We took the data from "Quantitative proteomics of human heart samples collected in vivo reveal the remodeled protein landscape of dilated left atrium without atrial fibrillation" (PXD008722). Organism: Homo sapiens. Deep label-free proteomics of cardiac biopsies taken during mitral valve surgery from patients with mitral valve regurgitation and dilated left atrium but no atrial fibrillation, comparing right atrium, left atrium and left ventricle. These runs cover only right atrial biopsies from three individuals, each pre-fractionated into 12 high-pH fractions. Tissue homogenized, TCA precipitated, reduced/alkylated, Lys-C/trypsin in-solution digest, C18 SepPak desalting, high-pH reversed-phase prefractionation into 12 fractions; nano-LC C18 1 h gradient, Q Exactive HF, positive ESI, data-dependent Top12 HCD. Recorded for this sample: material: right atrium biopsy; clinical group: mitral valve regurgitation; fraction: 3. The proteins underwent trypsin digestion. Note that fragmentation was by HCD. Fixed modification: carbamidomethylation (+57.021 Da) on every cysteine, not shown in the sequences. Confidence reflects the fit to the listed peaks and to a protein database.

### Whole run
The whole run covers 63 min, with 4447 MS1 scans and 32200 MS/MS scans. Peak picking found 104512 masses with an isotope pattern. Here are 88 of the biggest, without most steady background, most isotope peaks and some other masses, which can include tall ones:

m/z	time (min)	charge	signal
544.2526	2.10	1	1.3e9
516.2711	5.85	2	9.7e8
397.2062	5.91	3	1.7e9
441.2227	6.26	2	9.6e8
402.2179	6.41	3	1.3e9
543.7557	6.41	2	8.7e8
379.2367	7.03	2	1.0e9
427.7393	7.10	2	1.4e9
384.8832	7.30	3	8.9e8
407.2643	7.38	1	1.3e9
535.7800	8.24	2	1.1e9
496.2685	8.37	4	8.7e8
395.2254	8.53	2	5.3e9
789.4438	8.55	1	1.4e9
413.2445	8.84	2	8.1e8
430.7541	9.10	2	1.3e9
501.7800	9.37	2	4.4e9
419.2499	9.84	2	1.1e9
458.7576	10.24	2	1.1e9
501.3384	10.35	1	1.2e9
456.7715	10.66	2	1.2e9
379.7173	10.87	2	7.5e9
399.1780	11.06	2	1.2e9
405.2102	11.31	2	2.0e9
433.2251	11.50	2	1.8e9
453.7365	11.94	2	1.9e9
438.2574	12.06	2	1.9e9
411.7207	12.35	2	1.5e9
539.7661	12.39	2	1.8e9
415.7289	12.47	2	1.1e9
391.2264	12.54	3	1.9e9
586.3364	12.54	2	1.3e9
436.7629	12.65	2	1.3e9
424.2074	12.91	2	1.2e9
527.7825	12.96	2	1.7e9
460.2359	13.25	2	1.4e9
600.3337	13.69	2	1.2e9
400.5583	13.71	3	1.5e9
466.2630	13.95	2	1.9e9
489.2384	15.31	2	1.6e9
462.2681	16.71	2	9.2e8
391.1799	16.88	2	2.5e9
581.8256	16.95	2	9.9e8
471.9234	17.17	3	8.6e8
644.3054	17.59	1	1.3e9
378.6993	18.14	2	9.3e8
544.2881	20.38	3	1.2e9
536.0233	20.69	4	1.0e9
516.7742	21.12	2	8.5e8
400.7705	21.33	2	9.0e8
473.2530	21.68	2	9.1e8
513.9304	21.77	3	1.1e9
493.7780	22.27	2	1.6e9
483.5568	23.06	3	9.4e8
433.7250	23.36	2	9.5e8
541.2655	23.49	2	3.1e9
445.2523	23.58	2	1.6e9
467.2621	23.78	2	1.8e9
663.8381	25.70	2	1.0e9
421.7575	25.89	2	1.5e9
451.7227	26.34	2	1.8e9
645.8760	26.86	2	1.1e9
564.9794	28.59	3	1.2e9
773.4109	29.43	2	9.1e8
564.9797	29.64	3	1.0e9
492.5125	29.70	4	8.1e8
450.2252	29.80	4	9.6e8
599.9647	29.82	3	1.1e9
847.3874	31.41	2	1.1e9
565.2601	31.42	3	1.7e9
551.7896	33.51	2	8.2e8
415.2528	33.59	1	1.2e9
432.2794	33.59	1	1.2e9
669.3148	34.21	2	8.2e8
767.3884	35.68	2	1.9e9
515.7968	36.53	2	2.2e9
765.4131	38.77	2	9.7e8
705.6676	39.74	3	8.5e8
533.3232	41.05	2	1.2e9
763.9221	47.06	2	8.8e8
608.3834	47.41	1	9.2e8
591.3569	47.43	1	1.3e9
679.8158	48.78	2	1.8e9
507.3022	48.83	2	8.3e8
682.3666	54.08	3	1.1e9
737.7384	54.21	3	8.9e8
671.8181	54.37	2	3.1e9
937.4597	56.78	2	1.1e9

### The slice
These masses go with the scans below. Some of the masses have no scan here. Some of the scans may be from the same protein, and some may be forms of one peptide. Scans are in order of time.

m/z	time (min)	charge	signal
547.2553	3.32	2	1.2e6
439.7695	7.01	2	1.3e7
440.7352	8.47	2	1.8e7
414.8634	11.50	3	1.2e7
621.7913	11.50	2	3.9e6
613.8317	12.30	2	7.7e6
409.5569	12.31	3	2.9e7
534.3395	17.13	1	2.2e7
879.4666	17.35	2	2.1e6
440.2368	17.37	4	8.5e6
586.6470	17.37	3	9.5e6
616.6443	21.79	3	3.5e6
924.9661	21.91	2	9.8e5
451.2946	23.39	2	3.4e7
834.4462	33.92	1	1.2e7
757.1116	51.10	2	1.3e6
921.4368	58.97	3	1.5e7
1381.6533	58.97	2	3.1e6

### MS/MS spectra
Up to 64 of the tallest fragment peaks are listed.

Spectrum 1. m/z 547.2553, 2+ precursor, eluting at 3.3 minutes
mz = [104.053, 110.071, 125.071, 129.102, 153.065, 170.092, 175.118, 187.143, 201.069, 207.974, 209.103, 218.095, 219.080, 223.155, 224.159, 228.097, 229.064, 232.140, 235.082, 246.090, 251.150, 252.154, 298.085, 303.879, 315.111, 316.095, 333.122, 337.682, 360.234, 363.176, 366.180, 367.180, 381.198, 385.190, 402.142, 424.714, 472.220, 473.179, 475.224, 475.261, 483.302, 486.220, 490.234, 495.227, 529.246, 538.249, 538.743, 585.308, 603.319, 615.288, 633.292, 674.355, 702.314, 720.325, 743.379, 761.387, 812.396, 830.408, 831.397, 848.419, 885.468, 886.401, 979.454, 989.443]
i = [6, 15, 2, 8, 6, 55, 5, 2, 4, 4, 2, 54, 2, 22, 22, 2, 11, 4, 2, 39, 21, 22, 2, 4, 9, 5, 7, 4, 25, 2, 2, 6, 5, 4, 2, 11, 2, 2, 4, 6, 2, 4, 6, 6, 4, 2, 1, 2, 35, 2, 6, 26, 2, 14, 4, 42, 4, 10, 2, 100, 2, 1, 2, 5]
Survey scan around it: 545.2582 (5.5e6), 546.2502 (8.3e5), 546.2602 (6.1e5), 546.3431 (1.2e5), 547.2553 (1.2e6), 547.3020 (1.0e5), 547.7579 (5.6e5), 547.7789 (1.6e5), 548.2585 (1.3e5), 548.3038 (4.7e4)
Suggested sequence: NMSSAGADGRK, probability 0.99
Explained peaks:
104.053 → M immonium
129.102 → y1-H2O
201.069 → internal MS-H2O
218.095 → a2
219.080 → internal MS
229.064 → b2-NH3
246.090 → b2
315.111 → b3-H2O
316.095 → b3-NH3
333.122 → b3
337.682 → y7²⁺
360.234 → y3
381.198 → y8²⁺
402.142 → b4-H2O
424.714 → y9²⁺
473.179 → b5-H2O
475.261 → y4
490.234 → y10²⁺
538.249 → precursor-H2O²⁺
538.743 → precursor-NH3²⁺
585.308 → y6-H2O
603.319 → y6
674.355 → y7
743.379 → y8-H2O
761.387 → y8
830.408 → y9-H2O
831.397 → y9-NH3
848.419 → y9
979.454 → y10

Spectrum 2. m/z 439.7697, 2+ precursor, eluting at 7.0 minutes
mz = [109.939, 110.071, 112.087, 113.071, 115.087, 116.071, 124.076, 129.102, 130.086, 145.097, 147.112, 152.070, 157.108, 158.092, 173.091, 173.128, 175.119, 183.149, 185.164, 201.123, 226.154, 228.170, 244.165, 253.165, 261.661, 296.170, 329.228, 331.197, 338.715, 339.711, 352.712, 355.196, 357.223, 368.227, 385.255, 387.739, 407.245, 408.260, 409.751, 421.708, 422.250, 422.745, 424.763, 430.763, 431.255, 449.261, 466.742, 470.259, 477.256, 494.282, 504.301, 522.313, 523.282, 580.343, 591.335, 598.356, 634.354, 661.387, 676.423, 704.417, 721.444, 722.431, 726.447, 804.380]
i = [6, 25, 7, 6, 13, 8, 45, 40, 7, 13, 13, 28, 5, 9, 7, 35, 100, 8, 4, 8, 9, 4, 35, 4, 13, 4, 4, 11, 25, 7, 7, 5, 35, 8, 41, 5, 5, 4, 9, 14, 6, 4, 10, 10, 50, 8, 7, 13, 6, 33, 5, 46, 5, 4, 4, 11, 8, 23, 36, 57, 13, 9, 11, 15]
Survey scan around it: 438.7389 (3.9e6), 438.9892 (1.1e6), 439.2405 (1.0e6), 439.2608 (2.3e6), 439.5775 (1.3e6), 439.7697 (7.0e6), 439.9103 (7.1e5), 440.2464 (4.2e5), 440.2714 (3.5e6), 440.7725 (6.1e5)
Suggested sequence: SLRHPLR, probability 0.98
Explained peaks:
110.071 → H immonium
112.087 → R-NH3 immonium
157.108 → y1-H2O
158.092 → y1-NH3
173.128 → a2
175.119 → y1
201.123 → b2
261.661 → y4²⁺
296.170 → b5²⁺
329.228 → a3
331.197 → y5-NH3²⁺
339.711 → y5²⁺
352.712 → b6²⁺
357.223 → b3
368.227 → y3-NH3
385.255 → y3
387.739 → y6-NH3²⁺
430.763 → precursor-H2O²⁺
431.255 → precursor-NH3²⁺
477.256 → b4-NH3
494.282 → b4
504.301 → y4-H2O
522.313 → y4
591.335 → b5
661.387 → y5-NH3
676.423 → a6
704.417 → b6

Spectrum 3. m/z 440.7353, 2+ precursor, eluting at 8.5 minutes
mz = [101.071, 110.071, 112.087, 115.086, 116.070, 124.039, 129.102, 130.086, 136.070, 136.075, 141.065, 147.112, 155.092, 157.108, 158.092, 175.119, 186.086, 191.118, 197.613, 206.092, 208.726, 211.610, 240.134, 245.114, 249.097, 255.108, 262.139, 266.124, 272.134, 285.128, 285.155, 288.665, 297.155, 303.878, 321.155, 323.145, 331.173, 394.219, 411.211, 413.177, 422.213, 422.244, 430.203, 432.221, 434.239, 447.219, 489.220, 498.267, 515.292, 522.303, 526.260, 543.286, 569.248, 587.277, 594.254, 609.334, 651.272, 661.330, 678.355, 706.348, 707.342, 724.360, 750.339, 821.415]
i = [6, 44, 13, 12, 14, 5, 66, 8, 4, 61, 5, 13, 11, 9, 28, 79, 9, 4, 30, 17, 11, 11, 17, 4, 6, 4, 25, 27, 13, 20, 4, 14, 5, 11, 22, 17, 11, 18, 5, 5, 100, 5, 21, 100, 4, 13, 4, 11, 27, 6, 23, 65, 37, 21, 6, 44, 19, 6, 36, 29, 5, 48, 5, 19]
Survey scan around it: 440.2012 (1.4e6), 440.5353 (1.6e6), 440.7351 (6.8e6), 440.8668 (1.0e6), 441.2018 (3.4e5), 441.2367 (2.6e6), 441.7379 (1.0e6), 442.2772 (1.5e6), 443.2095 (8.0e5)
Suggested sequence: RDSALYR, probability 0.99
Explained peaks:
112.087 → R-NH3 immonium
136.075 → Y immonium
157.108 → y1-H2O
158.092 → y1-NH3
175.119 → y1
255.108 → b2-NH3
272.134 → b2
321.155 → y2-NH3
331.173 → a3
413.177 → b4-NH3
430.203 → b4
432.221 → precursor-NH3²⁺
434.239 → y3-NH3
515.292 → a5
522.303 → y4
526.260 → b5-NH3
543.286 → b5
609.334 → y5
678.355 → a6
706.348 → b6
724.360 → y6

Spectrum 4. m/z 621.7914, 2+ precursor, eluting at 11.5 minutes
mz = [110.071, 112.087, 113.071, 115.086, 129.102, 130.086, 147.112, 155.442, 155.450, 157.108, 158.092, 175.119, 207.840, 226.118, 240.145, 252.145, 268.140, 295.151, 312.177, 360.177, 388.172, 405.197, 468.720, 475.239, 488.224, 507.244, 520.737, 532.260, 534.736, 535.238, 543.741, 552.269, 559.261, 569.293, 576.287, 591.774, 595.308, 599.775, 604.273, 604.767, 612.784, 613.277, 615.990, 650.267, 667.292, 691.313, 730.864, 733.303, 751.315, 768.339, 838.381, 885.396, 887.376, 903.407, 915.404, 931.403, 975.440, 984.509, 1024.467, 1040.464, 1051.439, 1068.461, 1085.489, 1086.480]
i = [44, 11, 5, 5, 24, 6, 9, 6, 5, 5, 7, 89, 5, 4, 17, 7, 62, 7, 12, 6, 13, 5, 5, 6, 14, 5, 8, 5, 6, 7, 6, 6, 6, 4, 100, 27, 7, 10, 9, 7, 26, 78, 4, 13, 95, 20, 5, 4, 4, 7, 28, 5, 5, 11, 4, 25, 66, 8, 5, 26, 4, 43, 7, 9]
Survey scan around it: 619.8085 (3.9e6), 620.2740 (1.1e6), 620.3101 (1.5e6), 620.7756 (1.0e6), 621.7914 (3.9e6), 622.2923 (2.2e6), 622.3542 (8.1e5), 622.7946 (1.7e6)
Suggested sequence: (pyro)-QRHFDTYHR, probability 0.99
Explained peaks:
110.071 → H immonium
112.087 → R-NH3 immonium
157.108 → y1-H2O
158.092 → y1-NH3
175.119 → y1
240.145 → a2
268.140 → b2
295.151 → y2-NH3
312.177 → y2
388.172 → b3-NH3
405.197 → b3
475.239 → y3
488.224 → y7²⁺
534.736 → b8²⁺
535.238 → b4-NH3
552.269 → b4
559.261 → y4-NH3
576.287 → y4
612.784 → precursor-H2O²⁺
613.277 → precursor-NH3²⁺
650.267 → b5-NH3
667.292 → b5
691.313 → y5
751.315 → b6-NH3
768.339 → b6
838.381 → y6
903.407 → a7
931.403 → b7
975.440 → y7
1040.464 → a8
1051.439 → b8-NH3
1068.461 → b8

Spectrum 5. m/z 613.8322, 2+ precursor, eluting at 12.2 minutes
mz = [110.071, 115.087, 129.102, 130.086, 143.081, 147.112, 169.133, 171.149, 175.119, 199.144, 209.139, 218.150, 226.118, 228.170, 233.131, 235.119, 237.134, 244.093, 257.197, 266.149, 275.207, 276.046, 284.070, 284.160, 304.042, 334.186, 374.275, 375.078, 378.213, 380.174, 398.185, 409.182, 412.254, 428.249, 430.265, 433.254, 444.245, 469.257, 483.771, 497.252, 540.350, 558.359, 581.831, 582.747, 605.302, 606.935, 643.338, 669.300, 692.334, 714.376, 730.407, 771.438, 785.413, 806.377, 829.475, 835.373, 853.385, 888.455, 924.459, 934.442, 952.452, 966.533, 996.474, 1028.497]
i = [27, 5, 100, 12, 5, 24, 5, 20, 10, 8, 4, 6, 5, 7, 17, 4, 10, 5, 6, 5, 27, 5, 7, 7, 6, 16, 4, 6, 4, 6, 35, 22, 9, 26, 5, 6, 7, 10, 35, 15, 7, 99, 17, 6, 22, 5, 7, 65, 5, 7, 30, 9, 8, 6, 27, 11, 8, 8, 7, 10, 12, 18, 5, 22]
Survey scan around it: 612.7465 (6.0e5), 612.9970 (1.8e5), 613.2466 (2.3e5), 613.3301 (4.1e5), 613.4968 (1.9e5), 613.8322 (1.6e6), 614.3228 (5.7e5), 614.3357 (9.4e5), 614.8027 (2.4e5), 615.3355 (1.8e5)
Suggested sequence: M(ox)LHVGDPSVKK, probability 0.99
Explained peaks:
110.071 → H immonium
129.102 → y1-H2O
130.086 → y1-NH3
147.112 → y1
209.139 → internal HV-CO
228.170 → internal VK
233.131 → a2
237.134 → internal HV
257.197 → y2-H2O
266.149 → internal PSV-H2O
275.207 → y2
284.160 → internal PSV
334.186 → b3-CH4SO
374.275 → y3
380.174 → b3-H2O
398.185 → b3
409.182 → internal HVGD
412.254 → internal PSVK
433.254 → b4-CH4SO
469.257 → a4
483.771 → y9²⁺
497.252 → b4
540.350 → y5-H2O
558.359 → y5
581.831 → precursor-CH4SO²⁺
605.302 → b6-CH4SO
669.300 → b6
730.407 → y7
829.475 → y8
835.373 → b8-H2O
853.385 → b8
888.455 → b9-CH4SO
924.459 → a9
934.442 → b9-H2O
952.452 → b9
966.533 → y9

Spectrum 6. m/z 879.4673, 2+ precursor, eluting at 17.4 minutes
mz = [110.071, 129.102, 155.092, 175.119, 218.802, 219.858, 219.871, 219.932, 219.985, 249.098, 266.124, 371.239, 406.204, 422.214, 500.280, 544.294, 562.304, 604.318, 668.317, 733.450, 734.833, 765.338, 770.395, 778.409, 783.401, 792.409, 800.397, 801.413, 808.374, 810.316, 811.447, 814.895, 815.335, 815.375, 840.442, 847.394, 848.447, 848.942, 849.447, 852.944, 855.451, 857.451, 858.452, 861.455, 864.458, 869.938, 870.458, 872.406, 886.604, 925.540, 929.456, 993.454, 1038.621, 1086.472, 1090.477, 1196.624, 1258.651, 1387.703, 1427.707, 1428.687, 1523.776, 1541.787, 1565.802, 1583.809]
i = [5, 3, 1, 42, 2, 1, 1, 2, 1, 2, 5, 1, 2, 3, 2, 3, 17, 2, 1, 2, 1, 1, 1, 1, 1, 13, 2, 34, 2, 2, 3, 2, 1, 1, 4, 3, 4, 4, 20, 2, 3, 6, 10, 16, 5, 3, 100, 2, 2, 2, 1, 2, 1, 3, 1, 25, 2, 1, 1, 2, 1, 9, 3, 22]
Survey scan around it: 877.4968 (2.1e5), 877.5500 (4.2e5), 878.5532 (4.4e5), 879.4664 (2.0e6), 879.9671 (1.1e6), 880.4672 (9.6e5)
Suggested sequence: TLREAGPSVAVDSSGRR, probability 0.90
Explained peaks:
175.119 → y1
371.239 → b3
500.280 → b4
544.294 → y5-H2O
562.304 → y5
783.401 → b16-H2O²⁺
792.409 → b16²⁺
870.458 → precursor-H2O²⁺
1196.624 → b12
1258.651 → y13
1427.707 → b15
1565.802 → b16-H2O
1583.809 → b16

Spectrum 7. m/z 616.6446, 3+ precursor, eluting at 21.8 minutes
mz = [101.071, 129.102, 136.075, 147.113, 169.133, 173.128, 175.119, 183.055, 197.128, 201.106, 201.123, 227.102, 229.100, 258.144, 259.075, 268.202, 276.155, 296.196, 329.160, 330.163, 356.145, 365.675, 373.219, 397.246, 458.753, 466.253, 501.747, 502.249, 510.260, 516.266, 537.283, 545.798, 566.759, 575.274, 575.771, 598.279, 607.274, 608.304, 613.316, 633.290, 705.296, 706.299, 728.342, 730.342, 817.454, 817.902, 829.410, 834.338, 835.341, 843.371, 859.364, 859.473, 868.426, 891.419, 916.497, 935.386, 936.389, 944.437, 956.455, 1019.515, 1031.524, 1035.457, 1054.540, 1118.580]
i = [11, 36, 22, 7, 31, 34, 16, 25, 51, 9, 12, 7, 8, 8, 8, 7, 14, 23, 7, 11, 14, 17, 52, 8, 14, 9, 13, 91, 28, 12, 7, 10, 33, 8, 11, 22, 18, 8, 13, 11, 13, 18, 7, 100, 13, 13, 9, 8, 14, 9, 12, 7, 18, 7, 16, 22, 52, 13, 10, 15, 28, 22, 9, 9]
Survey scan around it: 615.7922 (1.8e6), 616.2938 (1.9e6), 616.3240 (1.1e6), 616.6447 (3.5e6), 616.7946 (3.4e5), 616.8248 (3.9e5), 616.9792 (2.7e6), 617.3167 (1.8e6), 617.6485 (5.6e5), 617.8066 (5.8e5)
Suggested sequence: KVKEQYQDVPMPEEK, probability 0.99
Explained peaks:
101.071 → Q immonium
129.102 → y1-H2O
136.075 → Y immonium
147.113 → y1
258.144 → y2-H2O
276.155 → y2
356.145 → internal PEE
365.675 → y6²⁺
501.747 → b8-NH3²⁺
502.249 → y4
510.260 → b8²⁺
633.290 → y5
730.342 → y6
829.410 → y7
944.437 → y8
1019.515 → b8
1118.580 → b9

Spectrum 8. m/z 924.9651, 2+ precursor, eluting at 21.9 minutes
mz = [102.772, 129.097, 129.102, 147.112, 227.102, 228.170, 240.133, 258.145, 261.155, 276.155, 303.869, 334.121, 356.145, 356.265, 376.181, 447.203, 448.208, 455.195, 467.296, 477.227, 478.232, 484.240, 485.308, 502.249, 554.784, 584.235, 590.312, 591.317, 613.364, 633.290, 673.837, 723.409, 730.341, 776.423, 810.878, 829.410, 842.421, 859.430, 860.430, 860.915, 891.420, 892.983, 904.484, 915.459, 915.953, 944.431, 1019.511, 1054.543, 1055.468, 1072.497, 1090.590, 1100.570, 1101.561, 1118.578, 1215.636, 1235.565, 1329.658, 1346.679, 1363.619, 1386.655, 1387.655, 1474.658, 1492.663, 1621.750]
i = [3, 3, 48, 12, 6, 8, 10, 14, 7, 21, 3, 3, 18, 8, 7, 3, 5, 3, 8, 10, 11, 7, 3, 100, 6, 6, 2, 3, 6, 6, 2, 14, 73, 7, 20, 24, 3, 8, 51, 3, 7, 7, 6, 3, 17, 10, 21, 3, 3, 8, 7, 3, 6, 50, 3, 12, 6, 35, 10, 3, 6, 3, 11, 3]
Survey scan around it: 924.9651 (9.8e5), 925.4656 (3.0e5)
Suggested sequence: KVKEQYQDVPMPEEK at M+1, probability 0.99
Explained peaks:
129.102 → y1-H2O
147.112 → y1
227.102 → internal PE
228.170 → b2
258.145 → y2-H2O
276.155 → y2
356.145 → internal PEE
356.265 → b3
455.195 → internal PMPE
467.296 → b4-H2O
484.240 → y4-H2O
485.308 → b4
502.249 → y4
584.235 → internal PMPEE
613.364 → b5
633.290 → y5
673.837 → b11²⁺
730.341 → y6
776.423 → b6
810.878 → y13²⁺
829.410 → y7
904.484 → b7
915.459 → precursor-H2O²⁺
915.953 → precursor-NH3²⁺
944.431 → y8
1019.511 → b8
1055.468 → y9-NH3
1072.497 → y9
1090.590 → a9
1100.570 → b9-H2O
1101.561 → b9-NH3
1118.578 → b9
1215.636 → b10
1235.565 → y10
1329.658 → b11-NH3
1346.679 → b11
1363.619 → y11
1474.658 → y12-H2O
1492.663 → y12

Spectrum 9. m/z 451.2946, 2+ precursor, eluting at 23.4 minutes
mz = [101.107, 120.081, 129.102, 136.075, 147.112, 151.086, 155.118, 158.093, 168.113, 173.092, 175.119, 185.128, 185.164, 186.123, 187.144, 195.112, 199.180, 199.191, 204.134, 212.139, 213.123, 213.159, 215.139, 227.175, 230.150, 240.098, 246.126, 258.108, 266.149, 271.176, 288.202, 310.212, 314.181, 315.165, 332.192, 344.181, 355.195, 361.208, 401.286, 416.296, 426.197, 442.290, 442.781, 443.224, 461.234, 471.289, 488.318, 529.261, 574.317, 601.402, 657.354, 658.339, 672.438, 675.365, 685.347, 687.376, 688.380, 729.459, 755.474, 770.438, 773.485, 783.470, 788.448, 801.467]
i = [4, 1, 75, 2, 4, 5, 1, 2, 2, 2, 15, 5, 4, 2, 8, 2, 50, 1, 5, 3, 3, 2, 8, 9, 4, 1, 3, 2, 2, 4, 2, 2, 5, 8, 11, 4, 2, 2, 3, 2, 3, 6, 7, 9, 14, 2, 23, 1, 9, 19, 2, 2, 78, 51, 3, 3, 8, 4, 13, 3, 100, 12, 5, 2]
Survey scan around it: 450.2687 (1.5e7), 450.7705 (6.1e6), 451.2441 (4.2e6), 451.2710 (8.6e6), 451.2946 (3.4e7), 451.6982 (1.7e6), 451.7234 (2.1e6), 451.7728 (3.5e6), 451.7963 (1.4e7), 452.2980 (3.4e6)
Suggested sequence: KTAISLLR, probability 0.99
Explained peaks:
101.107 → a1
158.093 → y1-NH3
173.092 → internal TA
175.119 → y1
185.128 → internal AI
199.180 → internal LL-CO
212.139 → b2-H2O
213.123 → b2-NH3
227.175 → internal LL
230.150 → b2
271.176 → y2-NH3
288.202 → y2
401.286 → y3
442.290 → precursor-H2O²⁺
442.781 → precursor-NH3²⁺
471.289 → y4-NH3
488.318 → y4
601.402 → y5
672.438 → y6
755.474 → y7-H2O
773.485 → y7

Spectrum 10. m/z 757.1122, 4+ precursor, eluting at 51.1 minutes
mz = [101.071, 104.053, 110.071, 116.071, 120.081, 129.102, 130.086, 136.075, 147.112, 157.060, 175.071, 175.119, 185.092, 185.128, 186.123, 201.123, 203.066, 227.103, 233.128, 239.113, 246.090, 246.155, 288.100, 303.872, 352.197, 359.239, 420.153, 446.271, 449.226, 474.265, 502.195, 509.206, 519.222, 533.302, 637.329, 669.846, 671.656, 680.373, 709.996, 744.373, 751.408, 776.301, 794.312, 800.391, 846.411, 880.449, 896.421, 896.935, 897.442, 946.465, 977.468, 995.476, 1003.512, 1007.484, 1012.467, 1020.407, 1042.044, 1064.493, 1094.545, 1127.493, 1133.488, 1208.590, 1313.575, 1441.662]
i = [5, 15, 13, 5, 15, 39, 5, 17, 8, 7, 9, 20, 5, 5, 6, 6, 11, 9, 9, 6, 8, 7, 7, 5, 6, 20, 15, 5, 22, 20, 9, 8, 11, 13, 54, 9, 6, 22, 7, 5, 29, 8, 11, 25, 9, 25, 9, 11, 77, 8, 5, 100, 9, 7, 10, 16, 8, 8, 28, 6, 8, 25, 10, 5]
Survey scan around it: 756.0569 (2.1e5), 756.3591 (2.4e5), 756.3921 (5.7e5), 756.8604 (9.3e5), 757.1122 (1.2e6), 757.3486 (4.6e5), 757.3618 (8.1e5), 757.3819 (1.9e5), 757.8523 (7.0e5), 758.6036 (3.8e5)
Suggested sequence: SDDSKSSSPELVTHLKWDDPYYDIAR at M+1, probability 0.99
Explained peaks:
110.071 → H immonium
136.075 → Y immonium
175.071 → a2
175.119 → y1
185.092 → internal SP
185.128 → internal IA
201.123 → internal VT
203.066 → b2
227.103 → internal PE
239.113 → internal TH
246.155 → y2
352.197 → internal THL
359.239 → y3
449.226 → y7²⁺
474.265 → y4
502.195 → b10-NH3²⁺
637.329 → y5
671.656 → b18³⁺
709.996 → b19³⁺
744.373 → y18³⁺
776.301 → b8-H2O
794.312 → b8
800.391 → y6
846.411 → y13²⁺
896.935 → y14²⁺
897.442 → y7
946.465 → y15²⁺
1012.467 → y8
1020.407 → b10
1064.493 → b19²⁺
1127.493 → y9
1133.488 → b11
1313.575 → y10
1441.662 → y11

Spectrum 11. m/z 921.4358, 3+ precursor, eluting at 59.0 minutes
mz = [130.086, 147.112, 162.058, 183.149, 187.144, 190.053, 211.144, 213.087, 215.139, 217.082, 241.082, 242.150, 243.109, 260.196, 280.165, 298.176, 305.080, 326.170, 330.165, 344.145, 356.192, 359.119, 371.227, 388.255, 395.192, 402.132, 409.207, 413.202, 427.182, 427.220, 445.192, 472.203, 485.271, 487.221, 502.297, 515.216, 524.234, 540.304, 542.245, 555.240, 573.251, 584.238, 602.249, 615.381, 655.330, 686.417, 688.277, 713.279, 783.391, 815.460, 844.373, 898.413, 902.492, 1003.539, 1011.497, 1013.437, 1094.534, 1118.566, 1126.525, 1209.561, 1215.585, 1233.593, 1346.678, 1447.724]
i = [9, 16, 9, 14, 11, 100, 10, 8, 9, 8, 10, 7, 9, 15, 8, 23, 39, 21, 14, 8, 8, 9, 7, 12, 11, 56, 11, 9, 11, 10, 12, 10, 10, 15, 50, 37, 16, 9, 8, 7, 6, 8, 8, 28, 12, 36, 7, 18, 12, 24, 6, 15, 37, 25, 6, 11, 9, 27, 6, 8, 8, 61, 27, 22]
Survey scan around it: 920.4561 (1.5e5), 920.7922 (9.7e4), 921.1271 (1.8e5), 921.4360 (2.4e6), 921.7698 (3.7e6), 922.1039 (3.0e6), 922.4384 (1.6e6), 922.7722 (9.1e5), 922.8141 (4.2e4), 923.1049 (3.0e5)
Suggested sequence: (ac)-M(ox)DPLSELQDDLTLDDTSEALNQLK, probability 0.99
Explained peaks:
130.086 → y1-NH3
147.112 → y1
162.058 → a1
183.149 → internal PL-CO
187.144 → internal LT-CO
190.053 → b1
211.144 → internal PL
213.087 → internal DP
215.139 → internal LT
217.082 → internal SE
241.082 → b2-CH4SO
242.150 → internal LQ
243.109 → internal NQ
260.196 → y2
280.165 → internal PLS-H2O
298.176 → internal PLS
305.080 → b2
326.170 → internal DPL
330.165 → internal LSE
344.145 → internal DDL
356.192 → internal LNQ
359.119 → internal QDD
371.227 → y3-NH3
388.255 → y3
402.132 → b3
413.202 → internal DPLS
427.220 → internal PLSE
445.192 → internal DDLT
472.203 → internal LQDD
485.271 → y4-NH3
487.221 → a4
502.297 → y4
515.216 → b4
540.304 → internal PLSEL
584.238 → b5-H2O
602.249 → b5
615.381 → y5
686.417 → y6
713.279 → b6-H2O
815.460 → y7
844.373 → b7
902.492 → y8
1003.539 → y9
1118.566 → y10
1215.585 → y11-H2O
1233.593 → y11
1346.678 → y12
1447.724 → y13

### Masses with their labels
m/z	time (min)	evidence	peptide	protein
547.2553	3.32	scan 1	NMSSAGADGRK	PKP2
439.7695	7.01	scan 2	SLRHPLR	PKP2
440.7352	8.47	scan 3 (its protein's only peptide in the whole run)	RDSALYR	JAM3 (rests on one peptide)
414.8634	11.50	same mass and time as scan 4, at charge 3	(pyro)-QRHFDTYHR	PKP2
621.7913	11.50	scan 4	(pyro)-QRHFDTYHR	PKP2
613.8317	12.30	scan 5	M(ox)LHVGDPSVKK	PKP2
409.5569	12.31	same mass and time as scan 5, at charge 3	M(ox)LHVGDPSVKK	PKP2
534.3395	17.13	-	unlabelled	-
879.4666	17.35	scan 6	TLREAGPSVAVDSSGRR	PKP2
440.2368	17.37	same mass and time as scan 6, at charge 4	TLREAGPSVAVDSSGRR	PKP2
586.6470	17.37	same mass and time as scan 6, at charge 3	TLREAGPSVAVDSSGRR	PKP2
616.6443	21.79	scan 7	KVKEQYQDVPMPEEK	PKP2
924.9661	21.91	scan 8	KVKEQYQDVPMPEEK at M+1	PKP2
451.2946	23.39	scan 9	KTAISLLR	PKP2
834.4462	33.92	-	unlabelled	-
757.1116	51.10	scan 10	SDDSKSSSPELVTHLKWDDPYYDIAR at M+1	ARHGAP1
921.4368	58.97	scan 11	(ac)-M(ox)DPLSELQDDLTLDDTSEALNQLK	ARHGAP1
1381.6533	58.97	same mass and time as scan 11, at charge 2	(ac)-M(ox)DPLSELQDDLTLDDTSEALNQLK	ARHGAP1

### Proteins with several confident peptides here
- Scans 1, 2, 4, 5, 6, 7, 8 and 9: 7 peptides of Plakophilin-2 (PKP2, Q99959). These scans cover residues 140-146, 211-219, 300-316, 564-574, 654-668 and 737-754 of its 881 residues.
- Scans 10 and 11: 2 peptides of Rho GTPase-activating protein 1 (ARHGAP1, Q07960). These scans cover residues 1-24 and 44-69 of its 439 residues.